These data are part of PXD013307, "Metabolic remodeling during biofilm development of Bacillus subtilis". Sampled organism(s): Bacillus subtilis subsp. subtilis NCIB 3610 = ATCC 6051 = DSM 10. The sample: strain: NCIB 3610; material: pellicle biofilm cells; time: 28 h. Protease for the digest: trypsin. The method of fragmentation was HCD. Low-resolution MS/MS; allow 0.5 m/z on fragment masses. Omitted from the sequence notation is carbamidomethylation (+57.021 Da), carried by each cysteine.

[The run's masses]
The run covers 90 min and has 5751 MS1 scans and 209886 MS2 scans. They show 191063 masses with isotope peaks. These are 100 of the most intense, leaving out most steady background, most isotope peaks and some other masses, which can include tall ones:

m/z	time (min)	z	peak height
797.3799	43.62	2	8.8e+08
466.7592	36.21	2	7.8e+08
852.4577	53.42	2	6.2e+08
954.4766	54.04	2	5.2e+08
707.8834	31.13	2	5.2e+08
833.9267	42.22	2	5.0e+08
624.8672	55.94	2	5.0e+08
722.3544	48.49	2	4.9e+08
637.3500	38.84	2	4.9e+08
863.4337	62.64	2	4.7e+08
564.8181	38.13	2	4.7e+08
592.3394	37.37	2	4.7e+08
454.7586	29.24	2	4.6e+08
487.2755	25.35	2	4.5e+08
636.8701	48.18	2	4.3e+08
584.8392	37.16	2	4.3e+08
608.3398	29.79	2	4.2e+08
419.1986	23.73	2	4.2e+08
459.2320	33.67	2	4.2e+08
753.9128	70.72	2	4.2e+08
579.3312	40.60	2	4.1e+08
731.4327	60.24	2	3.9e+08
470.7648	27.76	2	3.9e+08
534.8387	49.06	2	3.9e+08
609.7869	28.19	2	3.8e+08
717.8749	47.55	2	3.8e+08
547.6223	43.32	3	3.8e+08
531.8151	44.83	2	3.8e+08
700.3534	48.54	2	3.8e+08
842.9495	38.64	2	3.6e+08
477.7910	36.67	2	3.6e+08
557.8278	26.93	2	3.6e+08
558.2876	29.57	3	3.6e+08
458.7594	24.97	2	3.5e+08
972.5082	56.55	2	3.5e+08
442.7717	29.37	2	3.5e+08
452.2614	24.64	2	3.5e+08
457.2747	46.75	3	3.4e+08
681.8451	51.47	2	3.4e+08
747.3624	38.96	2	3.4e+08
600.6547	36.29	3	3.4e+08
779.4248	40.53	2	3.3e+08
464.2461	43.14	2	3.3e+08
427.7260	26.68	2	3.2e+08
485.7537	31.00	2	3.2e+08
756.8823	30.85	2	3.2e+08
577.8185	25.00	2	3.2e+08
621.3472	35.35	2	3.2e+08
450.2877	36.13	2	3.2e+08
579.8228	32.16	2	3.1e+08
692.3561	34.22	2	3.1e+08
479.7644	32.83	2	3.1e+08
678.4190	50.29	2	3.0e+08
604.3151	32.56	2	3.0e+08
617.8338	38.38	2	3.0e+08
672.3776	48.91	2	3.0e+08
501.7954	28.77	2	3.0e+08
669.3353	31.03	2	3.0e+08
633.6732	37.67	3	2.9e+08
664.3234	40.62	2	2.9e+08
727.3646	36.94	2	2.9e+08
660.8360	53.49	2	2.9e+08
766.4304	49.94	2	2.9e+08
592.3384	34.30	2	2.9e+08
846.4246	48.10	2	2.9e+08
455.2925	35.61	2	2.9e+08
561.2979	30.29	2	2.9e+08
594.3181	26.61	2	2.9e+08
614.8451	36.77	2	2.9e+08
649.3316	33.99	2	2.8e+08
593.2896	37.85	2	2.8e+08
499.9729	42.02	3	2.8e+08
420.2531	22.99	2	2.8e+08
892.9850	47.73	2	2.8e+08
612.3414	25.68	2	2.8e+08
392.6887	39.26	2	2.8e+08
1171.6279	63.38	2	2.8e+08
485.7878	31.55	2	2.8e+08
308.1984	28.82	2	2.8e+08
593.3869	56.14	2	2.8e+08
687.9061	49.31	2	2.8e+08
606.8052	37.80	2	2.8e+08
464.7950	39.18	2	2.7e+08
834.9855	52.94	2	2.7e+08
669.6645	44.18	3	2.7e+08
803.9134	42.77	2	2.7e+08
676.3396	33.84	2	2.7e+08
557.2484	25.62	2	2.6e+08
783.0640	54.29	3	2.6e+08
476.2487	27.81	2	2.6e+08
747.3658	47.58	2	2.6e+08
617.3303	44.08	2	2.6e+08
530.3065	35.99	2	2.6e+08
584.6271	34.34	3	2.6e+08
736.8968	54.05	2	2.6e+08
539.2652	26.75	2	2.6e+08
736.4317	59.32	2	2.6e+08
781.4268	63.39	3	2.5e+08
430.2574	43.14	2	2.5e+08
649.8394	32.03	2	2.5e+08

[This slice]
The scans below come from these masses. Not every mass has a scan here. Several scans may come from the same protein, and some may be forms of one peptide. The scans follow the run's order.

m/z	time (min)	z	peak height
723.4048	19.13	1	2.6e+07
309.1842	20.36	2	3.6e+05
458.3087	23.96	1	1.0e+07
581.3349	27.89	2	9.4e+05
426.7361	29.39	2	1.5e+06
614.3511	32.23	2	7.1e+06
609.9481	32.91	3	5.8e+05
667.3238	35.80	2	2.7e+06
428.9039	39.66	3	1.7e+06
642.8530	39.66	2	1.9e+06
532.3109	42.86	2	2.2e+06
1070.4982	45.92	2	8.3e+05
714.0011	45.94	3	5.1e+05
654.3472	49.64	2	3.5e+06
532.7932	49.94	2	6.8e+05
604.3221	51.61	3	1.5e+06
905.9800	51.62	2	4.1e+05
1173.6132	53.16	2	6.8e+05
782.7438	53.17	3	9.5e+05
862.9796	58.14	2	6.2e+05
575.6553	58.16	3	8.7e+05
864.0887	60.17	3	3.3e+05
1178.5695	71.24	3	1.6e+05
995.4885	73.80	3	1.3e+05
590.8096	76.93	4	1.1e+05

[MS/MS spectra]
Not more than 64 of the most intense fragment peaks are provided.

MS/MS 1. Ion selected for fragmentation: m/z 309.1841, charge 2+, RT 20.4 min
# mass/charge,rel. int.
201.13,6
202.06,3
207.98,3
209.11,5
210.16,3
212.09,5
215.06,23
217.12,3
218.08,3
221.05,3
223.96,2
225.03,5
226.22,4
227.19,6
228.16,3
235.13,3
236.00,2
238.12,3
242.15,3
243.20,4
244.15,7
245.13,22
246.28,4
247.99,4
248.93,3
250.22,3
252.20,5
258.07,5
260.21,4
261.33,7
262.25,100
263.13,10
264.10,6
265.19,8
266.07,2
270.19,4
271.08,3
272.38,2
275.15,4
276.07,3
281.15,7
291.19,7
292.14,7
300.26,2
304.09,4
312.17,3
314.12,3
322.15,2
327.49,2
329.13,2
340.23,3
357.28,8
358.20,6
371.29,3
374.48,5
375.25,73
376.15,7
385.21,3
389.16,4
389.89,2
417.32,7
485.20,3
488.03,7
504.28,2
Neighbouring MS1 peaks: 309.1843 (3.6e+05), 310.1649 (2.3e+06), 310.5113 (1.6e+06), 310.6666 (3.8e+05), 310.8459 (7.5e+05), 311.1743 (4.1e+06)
Fragment assignments: no assignments
Plausible peptides: unidentified

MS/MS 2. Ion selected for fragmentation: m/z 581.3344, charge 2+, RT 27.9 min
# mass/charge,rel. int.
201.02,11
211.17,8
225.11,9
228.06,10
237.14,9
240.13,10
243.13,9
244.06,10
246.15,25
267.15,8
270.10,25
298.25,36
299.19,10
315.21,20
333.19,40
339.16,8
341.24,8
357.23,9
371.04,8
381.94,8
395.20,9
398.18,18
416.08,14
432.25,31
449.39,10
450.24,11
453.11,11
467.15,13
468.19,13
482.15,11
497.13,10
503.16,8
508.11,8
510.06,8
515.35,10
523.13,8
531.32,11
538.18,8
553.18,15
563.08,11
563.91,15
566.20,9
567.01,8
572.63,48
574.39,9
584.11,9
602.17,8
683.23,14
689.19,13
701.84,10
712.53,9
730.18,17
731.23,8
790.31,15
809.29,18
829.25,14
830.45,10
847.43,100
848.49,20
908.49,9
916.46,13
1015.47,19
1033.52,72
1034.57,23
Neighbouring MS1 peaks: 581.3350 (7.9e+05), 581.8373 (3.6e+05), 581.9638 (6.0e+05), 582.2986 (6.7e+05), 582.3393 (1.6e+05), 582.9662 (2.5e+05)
Fragment assignments: y9 847.43, y10 1033.52, precursor-H2O²⁺ 572.63, y3 333.19, b2-NH3 298.25, y4 432.25, y2 246.15, y10 13C 1034.57, y9 13C 848.49, b2 315.21, b10 1015.47, y8 790.31, b9 916.46, y5 531.32
Plausible peptides:
1. KWGTGTVVSVK, secure
From: ATP-dependent DNA helicase PcrA (pcrA, O34580)

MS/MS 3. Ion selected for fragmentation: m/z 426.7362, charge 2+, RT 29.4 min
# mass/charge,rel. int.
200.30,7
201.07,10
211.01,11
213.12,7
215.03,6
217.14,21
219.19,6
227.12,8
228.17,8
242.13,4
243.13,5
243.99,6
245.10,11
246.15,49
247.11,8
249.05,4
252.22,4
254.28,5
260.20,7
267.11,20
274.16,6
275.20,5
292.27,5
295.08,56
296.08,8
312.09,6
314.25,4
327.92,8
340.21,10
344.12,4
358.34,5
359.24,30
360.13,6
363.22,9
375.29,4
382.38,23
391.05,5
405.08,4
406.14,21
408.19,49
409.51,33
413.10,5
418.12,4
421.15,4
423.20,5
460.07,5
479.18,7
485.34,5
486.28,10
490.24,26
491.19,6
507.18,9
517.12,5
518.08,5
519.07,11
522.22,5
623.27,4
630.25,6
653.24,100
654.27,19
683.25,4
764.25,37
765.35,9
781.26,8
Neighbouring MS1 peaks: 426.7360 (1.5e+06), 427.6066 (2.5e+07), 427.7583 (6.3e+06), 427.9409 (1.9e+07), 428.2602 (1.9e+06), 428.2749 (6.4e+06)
Fragment assignments: y5 653.24, y2 246.15, y3 359.24, y4 490.24, y5 13C 654.27, b3 363.22, y3 13C 360.13, y4 13C 491.19
Plausible peptides:
1. AQYMLVK, probable
From: ATP-dependent DNA helicase PcrA (pcrA, O34580)

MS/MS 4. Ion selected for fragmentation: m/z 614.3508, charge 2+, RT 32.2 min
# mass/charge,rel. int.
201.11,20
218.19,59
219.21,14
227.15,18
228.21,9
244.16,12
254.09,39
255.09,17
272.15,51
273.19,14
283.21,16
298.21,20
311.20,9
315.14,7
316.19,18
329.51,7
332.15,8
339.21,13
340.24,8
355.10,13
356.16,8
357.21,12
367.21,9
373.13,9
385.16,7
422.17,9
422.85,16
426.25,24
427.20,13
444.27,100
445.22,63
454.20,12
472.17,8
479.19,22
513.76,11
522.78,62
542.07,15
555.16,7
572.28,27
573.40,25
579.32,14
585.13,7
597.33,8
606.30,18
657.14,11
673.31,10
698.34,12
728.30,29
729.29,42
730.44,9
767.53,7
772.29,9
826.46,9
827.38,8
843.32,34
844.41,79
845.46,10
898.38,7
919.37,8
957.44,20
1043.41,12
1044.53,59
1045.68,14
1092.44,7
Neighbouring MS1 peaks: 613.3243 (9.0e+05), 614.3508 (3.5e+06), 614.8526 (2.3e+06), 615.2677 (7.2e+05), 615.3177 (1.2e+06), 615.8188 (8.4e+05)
Fragment assignments: b2 272.15, b2-H2O 254.09, y7 843.32, y6 728.30, y5 572.28, a2 244.16, a3 357.21, b7 826.46, b3-H2O 367.21, y7²⁺ 422.17, a4 472.17, y5-NH3 555.16
Plausible peptides:
1. RDIDRIGINR, probable
From: ATP-dependent DNA helicase PcrA (pcrA, O34580)

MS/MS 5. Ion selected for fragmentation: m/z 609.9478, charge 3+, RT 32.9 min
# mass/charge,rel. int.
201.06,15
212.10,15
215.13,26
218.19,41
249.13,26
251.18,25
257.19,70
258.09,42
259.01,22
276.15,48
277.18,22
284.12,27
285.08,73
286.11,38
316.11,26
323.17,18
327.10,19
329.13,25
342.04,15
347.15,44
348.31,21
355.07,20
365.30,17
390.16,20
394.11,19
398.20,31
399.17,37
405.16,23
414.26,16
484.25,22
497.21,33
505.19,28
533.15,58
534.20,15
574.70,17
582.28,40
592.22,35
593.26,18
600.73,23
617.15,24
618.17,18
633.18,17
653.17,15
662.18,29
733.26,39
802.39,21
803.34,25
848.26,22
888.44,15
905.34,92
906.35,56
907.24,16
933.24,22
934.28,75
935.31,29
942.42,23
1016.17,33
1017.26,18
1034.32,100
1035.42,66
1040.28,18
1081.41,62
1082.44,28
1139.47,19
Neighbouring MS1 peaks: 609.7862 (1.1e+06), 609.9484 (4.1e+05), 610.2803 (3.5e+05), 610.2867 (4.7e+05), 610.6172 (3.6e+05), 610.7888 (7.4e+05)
Fragment assignments: b2 276.15, b10²⁺ 662.18, y4 505.19, y3 390.16, y9 1139.47, y8 1040.28, y5 633.18
Plausible peptides:
1. FQYIHVDEYQDTNR, favoured
From: ATP-dependent DNA helicase PcrA (pcrA, O34580), if the peptide is right

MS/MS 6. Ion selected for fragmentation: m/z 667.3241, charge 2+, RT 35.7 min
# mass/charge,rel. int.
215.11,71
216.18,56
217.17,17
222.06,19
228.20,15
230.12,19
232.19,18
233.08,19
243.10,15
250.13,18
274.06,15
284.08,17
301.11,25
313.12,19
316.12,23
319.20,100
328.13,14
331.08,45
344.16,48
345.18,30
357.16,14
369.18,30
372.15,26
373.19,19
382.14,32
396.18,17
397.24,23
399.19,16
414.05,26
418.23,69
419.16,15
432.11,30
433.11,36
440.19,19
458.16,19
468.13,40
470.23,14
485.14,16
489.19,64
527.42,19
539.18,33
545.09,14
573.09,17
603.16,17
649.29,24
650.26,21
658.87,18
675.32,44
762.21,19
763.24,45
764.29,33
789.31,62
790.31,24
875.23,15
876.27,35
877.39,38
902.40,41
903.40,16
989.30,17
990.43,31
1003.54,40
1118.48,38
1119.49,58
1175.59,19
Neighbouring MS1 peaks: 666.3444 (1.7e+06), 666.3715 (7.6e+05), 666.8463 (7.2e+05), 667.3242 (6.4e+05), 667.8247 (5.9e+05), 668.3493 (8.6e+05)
Fragment assignments: y3 319.20, y4 418.23, y5 489.19, y7 789.31, b4 331.08, y6 675.32, y8 902.40, y9 1003.54, y10 1118.48, b5 432.11, b5-H2O 414.05, y3-H2O 301.11, y7 13C 790.31, b4-H2O 313.12, y11 1175.59, y8 13C 903.40, y4 13C 419.16, b6 545.09
Plausible peptides:
1. TGGDTLNWAVGDK, secure
From: ATP-dependent DNA helicase PcrA (pcrA, O34580)

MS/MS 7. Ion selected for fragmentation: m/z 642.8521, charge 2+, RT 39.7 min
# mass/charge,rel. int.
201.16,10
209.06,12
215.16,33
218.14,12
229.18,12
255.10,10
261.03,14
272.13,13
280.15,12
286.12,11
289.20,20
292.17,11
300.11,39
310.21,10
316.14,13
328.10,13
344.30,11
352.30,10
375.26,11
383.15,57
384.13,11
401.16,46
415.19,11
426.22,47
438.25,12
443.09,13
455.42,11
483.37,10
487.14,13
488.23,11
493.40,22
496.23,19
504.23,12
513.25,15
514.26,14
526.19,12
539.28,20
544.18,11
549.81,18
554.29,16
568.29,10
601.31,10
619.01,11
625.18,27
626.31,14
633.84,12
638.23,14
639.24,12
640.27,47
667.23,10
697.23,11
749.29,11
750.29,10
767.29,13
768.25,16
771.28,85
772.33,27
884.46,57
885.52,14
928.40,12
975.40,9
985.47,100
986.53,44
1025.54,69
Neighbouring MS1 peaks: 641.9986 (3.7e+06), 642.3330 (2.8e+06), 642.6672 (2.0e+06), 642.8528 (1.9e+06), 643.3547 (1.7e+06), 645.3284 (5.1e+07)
Fragment assignments: y9 985.47, y7 771.28, y8 884.46, b4-H2O 383.15, y6 640.27, y4 426.22, b4 401.16, y9 13C 986.53, b3 300.11, y7 13C 772.33, y9²⁺ 493.40, y5 539.28, y3 289.20, b5-H2O 496.23, y10²⁺ 549.81, b5 514.26, y8 13C 885.52, a3 or y3-NH3 272.13, precursor-H2O²⁺ 633.84, y2 218.14, b4-H2O 13C 384.13
Plausible peptides:
1. DAITLMTLHAAK, secure
From: ATP-dependent DNA helicase PcrA (pcrA, O34580)

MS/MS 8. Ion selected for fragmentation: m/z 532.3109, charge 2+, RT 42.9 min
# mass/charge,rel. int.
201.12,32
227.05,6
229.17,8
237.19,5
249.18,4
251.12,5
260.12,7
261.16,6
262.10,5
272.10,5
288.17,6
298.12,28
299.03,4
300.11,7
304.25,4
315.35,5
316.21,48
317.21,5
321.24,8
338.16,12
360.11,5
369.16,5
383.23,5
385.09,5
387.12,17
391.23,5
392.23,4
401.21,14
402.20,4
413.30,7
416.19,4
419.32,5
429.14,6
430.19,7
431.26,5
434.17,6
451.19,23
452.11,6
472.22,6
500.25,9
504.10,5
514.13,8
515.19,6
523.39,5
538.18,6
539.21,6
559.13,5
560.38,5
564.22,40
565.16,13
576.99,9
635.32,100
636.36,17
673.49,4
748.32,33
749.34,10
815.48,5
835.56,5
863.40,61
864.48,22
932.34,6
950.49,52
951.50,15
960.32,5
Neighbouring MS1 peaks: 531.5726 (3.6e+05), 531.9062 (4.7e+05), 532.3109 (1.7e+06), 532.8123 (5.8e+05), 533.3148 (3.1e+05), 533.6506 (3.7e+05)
Fragment assignments: y5 635.32, y7 863.40, y8 950.49, b3 316.21, y4 564.22, y6 748.32, b2 201.12, b3-H2O 298.12, y3 451.19, y7 13C 864.48, y5 13C 636.36, y8 13C 951.50, a4 401.21, y4 13C 565.16, y2 338.16, y6 13C 749.34, b5 500.25, y3-NH3 434.17, y3 13C 452.11, a5 472.22, b4 429.14, a3 288.17
Plausible peptides:
1. LSDIAILYR, secure
From: ATP-dependent DNA helicase PcrA (pcrA, O34580)

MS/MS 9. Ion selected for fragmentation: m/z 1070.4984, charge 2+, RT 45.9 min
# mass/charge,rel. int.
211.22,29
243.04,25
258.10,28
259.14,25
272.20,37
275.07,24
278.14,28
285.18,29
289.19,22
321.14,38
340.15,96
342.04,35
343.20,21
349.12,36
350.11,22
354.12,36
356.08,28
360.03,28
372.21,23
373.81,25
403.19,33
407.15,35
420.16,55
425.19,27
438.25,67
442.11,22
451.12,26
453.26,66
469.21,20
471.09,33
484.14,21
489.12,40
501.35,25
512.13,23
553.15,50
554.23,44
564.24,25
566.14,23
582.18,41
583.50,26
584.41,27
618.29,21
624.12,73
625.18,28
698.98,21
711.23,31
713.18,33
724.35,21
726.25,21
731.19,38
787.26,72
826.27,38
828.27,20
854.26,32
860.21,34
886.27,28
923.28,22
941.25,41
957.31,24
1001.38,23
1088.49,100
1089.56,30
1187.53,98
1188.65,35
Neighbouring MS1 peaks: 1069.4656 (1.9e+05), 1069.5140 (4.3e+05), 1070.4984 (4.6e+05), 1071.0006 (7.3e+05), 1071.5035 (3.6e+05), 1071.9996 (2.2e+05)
Fragment assignments: y9 1088.49, y10 1187.53, y5 624.12, y6 787.26, y3 438.25, y3-H2O or a5 420.16, y4 553.15, y10 13C 1188.65, b8 854.26, y9 13C 1089.56, b4 285.18, y7 886.27, y5 13C 625.18, y2-NH3 258.10, y2 275.07, y8 1001.38, b7 726.25
Plausible peptides:
1. VAGGYYDQVVSDVYADYQK, secure
From: ATP-dependent DNA helicase PcrA (pcrA, O34580)

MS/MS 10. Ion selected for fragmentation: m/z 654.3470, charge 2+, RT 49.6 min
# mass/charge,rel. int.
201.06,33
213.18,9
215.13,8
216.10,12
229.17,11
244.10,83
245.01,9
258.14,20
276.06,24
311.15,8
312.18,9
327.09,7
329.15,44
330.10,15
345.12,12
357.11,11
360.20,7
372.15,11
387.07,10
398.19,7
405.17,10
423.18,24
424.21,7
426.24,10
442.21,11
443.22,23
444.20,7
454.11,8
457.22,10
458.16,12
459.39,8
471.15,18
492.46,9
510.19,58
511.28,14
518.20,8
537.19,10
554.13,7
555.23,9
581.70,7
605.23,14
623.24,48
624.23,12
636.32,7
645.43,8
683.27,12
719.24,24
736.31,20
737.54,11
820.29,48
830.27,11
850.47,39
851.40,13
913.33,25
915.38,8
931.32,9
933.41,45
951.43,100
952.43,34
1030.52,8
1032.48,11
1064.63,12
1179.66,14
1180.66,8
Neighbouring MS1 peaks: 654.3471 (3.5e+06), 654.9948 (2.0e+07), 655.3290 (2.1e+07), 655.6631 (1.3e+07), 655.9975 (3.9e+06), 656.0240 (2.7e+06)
Fragment assignments: y8 951.43, b3 244.10, y4 510.19, y5 623.24, a4 329.15, y7 850.47, y8 13C 952.43, y2 276.06, y3 423.18, y6 736.31, y2-H2O 258.14, y4 13C 511.28, y5-H2O 605.23, y10 1179.66, y7 13C 851.40, a3 216.10, y5 13C 624.23, b5 458.16, y9 1064.63, b4 357.11, b10 1032.48, y3-H2O 405.17, b6-NH3 555.23, precursor-H2O²⁺ 645.43, y10 13C 1180.66, b6-H2O 554.13, y3 13C 424.21
Plausible peptides:
1. GADITNILSFEK, secure
From: ATP-dependent DNA helicase PcrA (pcrA, O34580)

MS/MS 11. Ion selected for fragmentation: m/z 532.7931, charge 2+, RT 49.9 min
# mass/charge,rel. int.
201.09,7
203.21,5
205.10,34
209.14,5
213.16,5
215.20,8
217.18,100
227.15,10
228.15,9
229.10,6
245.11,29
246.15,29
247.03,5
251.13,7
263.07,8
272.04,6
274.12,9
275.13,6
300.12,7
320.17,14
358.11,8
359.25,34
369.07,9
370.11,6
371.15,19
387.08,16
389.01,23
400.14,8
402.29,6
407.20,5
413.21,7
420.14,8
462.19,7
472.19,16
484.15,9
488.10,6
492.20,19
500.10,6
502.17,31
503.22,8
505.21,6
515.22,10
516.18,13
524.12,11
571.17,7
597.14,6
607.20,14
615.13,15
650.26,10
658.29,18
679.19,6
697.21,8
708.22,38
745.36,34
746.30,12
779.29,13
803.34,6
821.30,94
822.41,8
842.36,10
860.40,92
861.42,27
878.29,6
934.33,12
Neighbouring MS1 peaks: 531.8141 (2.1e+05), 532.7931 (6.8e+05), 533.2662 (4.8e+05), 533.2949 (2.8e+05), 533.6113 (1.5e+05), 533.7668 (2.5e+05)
Fragment assignments: y7 860.40, y3 359.25, b2 205.10, y6 745.36, y2 246.15, y7 13C 861.42, b4-H2O 389.01, y5 658.29, y4 472.19, b3 320.17, y6 13C 746.30, y7-H2O 842.36, b4 407.20
Plausible peptides:
1. GFDSWIIVK, secure
From: Uncharacterized N-acetyltransferase YjdG (yjdG, O31648)

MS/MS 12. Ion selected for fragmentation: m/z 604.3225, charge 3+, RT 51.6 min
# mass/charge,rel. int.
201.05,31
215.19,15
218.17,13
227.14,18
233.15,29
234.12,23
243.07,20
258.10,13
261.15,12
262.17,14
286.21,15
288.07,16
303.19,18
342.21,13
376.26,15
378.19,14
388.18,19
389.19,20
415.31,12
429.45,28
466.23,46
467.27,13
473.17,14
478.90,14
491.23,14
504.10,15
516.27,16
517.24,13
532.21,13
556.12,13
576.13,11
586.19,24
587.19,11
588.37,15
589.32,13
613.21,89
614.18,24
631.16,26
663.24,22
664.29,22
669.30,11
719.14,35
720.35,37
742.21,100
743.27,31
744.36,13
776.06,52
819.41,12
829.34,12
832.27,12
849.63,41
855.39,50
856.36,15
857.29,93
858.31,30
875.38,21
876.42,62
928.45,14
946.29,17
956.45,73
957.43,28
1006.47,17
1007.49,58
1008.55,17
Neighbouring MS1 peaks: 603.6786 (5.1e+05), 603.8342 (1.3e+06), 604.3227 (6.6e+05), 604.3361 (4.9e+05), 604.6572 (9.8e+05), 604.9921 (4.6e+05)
Fragment assignments: y5 742.21, b7 857.29, y4 613.21, b8 956.45, y12²⁺ 776.06, y6 855.39, y3 466.23, y13²⁺ 849.63, y5 13C 743.27, b7 13C 858.31, a2 233.15, b7²⁺ 429.45, b8 13C 957.43, y4 13C 614.18, b2-H2O 243.07, y2 303.19, b3 376.26, y6 13C 856.36, b8²⁺ 478.90, b4 532.21, y3 13C 467.27, b2 261.15
Plausible peptides:
1. LFDRVPEVLEFYQR, secure
From: ATP-dependent DNA helicase PcrA (pcrA, O34580)

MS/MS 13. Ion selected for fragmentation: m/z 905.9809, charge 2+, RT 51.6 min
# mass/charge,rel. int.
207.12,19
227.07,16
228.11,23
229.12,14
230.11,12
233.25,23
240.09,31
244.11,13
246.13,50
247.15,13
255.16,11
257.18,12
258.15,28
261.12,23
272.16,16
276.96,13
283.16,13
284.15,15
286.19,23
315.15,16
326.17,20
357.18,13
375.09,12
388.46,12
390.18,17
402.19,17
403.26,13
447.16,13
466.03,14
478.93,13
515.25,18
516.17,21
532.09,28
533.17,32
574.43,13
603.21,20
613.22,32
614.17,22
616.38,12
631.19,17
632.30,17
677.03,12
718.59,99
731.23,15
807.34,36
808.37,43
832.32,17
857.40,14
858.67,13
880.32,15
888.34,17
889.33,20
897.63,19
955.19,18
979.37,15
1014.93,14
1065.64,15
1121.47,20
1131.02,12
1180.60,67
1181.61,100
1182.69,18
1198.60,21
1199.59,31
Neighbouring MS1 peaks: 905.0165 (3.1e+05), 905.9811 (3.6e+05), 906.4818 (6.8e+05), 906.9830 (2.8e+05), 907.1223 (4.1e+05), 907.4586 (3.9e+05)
The same neutral mass as scan 12, at another charge and at about the same time. Shared peaks include scan 12's b2, b7 and y4.
Fragment assignments: b10-NH3 1181.61, y11²⁺ 718.59, y9 1180.60, y4 613.22, b2 261.12, b10 1198.60, b10-NH3 13C 1182.69, b4-NH3 515.25, b7 857.40
Plausible peptides:
1. LFDRVPEVLEFYQR, secure
From: ATP-dependent DNA helicase PcrA (pcrA, O34580)

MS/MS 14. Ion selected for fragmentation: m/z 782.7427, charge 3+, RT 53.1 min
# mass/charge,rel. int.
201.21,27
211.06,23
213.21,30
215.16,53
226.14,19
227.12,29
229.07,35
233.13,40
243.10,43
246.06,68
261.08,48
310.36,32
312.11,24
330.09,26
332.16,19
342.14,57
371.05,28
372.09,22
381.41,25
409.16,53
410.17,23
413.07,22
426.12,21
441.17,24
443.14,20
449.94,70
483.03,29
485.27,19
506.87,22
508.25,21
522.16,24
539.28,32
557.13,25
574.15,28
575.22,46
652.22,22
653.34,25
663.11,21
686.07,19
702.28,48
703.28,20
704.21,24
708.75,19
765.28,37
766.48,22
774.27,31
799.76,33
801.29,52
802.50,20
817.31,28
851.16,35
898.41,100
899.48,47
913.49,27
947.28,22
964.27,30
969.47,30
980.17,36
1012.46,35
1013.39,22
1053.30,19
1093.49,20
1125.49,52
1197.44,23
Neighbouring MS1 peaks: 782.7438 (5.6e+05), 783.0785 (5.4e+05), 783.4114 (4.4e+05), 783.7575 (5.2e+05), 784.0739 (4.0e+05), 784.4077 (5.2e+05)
Fragment assignments: y8 898.41, y8²⁺ 449.94, y2 246.06, b3 409.16, y7 801.29, y10 1125.49, y6 702.28, y8 13C 899.48, b7 851.16, y9 1012.46, y18²⁺ 969.47, b8 964.27, y5 574.15, y17²⁺ 913.49, b4 522.16, b8-NH3 947.28, y9²⁺ 506.87, y9 13C 1013.39, y6 13C 703.28
Plausible peptides:
1. MNYISNQLLSGLNPVQQEAVK, secure
From: ATP-dependent DNA helicase PcrA (pcrA, O34580)

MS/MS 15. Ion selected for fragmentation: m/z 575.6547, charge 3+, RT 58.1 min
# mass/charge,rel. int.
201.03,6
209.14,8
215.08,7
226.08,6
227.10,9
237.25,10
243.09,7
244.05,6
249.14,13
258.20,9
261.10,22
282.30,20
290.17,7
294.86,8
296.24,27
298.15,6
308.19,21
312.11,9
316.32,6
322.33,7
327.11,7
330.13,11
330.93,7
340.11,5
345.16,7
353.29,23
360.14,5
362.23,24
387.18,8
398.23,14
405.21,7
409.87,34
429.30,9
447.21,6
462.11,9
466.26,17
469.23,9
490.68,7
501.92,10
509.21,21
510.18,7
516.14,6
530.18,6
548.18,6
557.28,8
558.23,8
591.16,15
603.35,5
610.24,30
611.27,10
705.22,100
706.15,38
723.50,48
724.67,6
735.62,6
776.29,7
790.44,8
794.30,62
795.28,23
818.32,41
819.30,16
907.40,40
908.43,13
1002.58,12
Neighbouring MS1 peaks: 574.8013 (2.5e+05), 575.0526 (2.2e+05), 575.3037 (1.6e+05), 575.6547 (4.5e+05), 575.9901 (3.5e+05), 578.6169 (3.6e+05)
Fragment assignments: b6 705.22, y7 or y14²⁺ 794.30, y6 723.50, b7 818.32, y8 907.40, b6 13C 706.15, b7²⁺ 409.87, y5 610.24, b5²⁺ 296.24, y3 362.23, b6²⁺ 353.29, y2 261.10, b3 308.19, y4 509.21, b8²⁺ 466.26, b7 13C 819.30, b5 591.16, y8 13C 908.43, b9 1002.58, b2 237.25, y5 13C 611.27, b9²⁺ or y9-H2O²⁺ 501.92, a2 209.14, b4-H2O 387.18, y3-NH3 345.16, b4 405.21, b3-H2O 290.17, y4 13C 510.18, y2-H2O 243.09, y6 13C 724.67
Plausible peptides:
1. HVAPWNILAITFTNK, secure
From: ATP-dependent DNA helicase PcrA (pcrA, O34580)

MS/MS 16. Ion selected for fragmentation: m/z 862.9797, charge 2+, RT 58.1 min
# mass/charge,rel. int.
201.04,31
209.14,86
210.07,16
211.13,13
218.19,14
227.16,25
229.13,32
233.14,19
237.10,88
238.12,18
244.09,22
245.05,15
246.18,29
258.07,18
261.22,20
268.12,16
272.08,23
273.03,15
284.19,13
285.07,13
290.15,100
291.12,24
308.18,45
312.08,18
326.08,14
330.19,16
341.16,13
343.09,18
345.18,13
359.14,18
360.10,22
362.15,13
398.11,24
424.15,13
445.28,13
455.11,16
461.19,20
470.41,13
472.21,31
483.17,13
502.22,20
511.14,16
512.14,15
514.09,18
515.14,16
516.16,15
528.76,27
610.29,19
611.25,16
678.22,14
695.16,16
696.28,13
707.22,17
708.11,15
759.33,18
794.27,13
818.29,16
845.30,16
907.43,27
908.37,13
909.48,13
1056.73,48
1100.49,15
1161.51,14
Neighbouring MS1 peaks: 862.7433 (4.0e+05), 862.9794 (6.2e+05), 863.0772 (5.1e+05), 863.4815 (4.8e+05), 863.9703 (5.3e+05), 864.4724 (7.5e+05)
Same neutral mass as scan 15, at another charge and at about the same time. Shared peaks include that scan's b2, b3, y2, y3, y5 and y8.
Fragment assignments: b3-H2O 290.15, b2 237.10, a2 209.14, b3 308.18, y8 907.43, y2-NH3 244.09, y2 261.22, y5 610.29, y3-NH3 345.18, y3 362.15, y8 13C 908.37
Plausible peptides:
1. HVAPWNILAITFTNK, secure
From: ATP-dependent DNA helicase PcrA (pcrA, O34580)

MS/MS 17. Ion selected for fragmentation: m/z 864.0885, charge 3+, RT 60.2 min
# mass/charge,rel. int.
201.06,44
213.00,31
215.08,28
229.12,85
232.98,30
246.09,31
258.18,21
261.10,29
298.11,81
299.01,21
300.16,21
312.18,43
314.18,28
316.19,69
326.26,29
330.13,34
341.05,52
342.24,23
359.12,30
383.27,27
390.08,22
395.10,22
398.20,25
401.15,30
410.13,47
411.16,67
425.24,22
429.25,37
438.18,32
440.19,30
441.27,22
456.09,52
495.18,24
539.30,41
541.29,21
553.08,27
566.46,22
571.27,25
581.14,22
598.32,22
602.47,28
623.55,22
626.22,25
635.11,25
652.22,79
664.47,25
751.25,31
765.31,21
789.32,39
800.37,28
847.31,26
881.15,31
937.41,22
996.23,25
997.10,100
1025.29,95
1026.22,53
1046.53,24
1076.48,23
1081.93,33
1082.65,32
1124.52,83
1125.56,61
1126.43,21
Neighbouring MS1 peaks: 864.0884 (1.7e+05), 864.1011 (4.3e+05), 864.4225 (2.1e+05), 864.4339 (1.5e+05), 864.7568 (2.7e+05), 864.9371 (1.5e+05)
Fragment assignments: y18²⁺ 1025.29, b2 229.12, y9 1124.52, b3-H2O 298.11, y5 652.22, b3 316.19, y9 13C 1125.56, a2 201.06, y6 789.32, b4 429.25, y19²⁺ 1081.93
Plausible peptides:
1. VESILGPGADDIWISTFHSMCVR, probable
From: ATP-dependent DNA helicase PcrA (pcrA, O34580)

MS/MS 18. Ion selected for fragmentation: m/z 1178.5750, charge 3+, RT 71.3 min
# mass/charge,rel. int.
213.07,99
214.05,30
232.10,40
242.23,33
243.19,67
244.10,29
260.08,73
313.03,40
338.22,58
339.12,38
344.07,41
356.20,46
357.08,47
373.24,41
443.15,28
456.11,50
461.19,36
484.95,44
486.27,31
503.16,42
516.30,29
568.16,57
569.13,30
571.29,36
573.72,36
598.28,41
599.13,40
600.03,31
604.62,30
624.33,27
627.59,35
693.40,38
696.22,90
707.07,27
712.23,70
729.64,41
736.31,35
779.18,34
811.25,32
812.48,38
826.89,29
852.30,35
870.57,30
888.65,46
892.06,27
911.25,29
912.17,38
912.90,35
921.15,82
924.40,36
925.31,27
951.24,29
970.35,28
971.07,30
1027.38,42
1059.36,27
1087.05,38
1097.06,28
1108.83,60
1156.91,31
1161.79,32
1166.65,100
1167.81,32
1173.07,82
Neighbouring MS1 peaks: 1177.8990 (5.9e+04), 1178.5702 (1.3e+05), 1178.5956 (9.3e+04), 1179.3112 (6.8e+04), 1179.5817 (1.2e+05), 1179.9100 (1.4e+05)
Fragment assignments: y9 1166.65, y5 696.22, b2 260.08, y18²⁺ 1108.83, y2 338.22, y4 568.16, y17²⁺ 1027.38, b3 373.24, a2 232.10, y7 924.40, y6 811.25, y9 13C 1167.81, y14²⁺ 870.57, y16²⁺ 970.35
Plausible peptides:
1. QMIENLTNMQDYLSITELTEEILDKTEYR, probable
From: ATP-dependent DNA helicase PcrA (pcrA, O34580)

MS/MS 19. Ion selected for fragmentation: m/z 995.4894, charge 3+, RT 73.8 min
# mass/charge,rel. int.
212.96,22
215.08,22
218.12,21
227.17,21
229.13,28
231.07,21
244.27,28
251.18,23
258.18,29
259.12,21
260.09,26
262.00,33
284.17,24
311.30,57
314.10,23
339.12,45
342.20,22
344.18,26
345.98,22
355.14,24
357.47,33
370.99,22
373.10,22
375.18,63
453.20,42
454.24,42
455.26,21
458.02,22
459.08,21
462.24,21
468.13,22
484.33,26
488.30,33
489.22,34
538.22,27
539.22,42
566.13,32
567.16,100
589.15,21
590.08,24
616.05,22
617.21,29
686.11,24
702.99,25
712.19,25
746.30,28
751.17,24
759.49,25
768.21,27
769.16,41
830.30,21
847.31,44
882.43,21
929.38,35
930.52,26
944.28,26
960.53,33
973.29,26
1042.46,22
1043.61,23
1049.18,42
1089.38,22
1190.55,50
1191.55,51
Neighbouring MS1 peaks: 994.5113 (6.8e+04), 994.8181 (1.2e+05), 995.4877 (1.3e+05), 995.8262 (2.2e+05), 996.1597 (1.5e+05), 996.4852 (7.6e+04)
Against scan 18, this peptide measures about 549.26 Da lighter. Recurring here: that scan's b2 and b3. Shifted by that mass: that scan's y6 to 262.00 (y2 here), y7 to 375.18 (y3 here), y9 to 617.21 (y5 here).
Fragment assignments: y3 375.18, y10 1190.55, y7 847.31, y2 262.00, y8 960.53, y4 488.30, y5 617.21, y6 746.30, b2 260.09, b8 944.28, b6-NH3 712.19, b3-H2O 355.14, b5 616.05, y9 1089.38, b3 373.10, b7 830.30
Plausible peptides:
1. QMIENLTNMQDYLSITELTEEILDK, secure
From: ATP-dependent DNA helicase PcrA (pcrA, O34580)

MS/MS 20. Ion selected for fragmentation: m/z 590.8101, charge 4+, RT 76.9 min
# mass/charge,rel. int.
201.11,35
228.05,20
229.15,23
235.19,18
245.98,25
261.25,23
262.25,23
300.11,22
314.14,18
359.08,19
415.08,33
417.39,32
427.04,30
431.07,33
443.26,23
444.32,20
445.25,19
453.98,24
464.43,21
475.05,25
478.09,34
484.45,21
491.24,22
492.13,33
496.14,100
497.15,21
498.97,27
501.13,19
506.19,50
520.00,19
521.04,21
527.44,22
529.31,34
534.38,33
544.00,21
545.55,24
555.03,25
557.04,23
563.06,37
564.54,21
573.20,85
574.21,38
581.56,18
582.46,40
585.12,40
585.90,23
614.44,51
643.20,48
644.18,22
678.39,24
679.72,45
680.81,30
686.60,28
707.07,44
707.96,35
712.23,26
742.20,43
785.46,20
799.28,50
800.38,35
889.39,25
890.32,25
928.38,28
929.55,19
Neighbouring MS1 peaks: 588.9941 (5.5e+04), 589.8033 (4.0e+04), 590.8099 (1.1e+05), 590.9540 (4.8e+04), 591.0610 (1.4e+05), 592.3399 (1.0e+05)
Fragment assignments: y4 496.14, y15³⁺ 573.20, y11²⁺ 614.44, y7 799.28, y5 or b6 643.20, y12²⁺ 679.72, y6 or b7 742.20, y9²⁺ 529.31, y8 928.38, b8 889.39, b3 300.11, y4 13C 497.15, y8 13C 929.55
Plausible peptides:
1. GLEFPVVFLMGLEEGVFPHSR, secure
From: ATP-dependent DNA helicase PcrA (pcrA, O34580)

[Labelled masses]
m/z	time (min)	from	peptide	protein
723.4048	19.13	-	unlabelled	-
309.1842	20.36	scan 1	unlabelled	-
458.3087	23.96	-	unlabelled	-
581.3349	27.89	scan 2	KWGTGTVVSVK	pcrA
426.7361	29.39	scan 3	AQYMLVK	pcrA
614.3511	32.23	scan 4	RDIDRIGINR	pcrA
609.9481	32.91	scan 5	FQYIHVDEYQDTNR (uncertain)	pcrA, if the peptide is right
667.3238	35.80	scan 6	TGGDTLNWAVGDK	pcrA
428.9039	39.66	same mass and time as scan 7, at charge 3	DAITLMTLHAAK	pcrA
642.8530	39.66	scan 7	DAITLMTLHAAK	pcrA
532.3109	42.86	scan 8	LSDIAILYR	pcrA
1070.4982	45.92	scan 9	VAGGYYDQVVSDVYADYQK	pcrA
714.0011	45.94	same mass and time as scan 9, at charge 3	VAGGYYDQVVSDVYADYQK	pcrA
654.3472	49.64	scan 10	GADITNILSFEK	pcrA
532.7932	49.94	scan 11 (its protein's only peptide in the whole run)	GFDSWIIVK	yjdG (rests on one peptide)
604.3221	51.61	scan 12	LFDRVPEVLEFYQR	pcrA
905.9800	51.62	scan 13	LFDRVPEVLEFYQR	pcrA
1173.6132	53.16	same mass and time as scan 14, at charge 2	MNYISNQLLSGLNPVQQEAVK	pcrA
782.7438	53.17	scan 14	MNYISNQLLSGLNPVQQEAVK	pcrA
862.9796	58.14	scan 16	HVAPWNILAITFTNK	pcrA
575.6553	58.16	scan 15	HVAPWNILAITFTNK	pcrA
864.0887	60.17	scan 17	VESILGPGADDIWISTFHSMCVR	pcrA
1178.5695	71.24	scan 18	QMIENLTNMQDYLSITELTEEILDKTEYR	pcrA
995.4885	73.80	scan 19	QMIENLTNMQDYLSITELTEEILDK	pcrA
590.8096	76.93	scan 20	GLEFPVVFLMGLEEGVFPHSR	pcrA

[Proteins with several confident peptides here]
- Scans 2, 3, 4, 6, 7, 8, 9, 10, 12, 13, 14, 15, 16, 17, 18, 19 and 20: 15 peptides of ATP-dependent DNA helicase PcrA (pcrA, O34580). These scans cover residues 1-21, 53-67, 76-98, 102-111, 164-182, 202-215, 231-237, 261-272, 351-359, 466-494, 558-590, 681-693 and 698-708 of its 739 residues. Scan 5 may belong here too.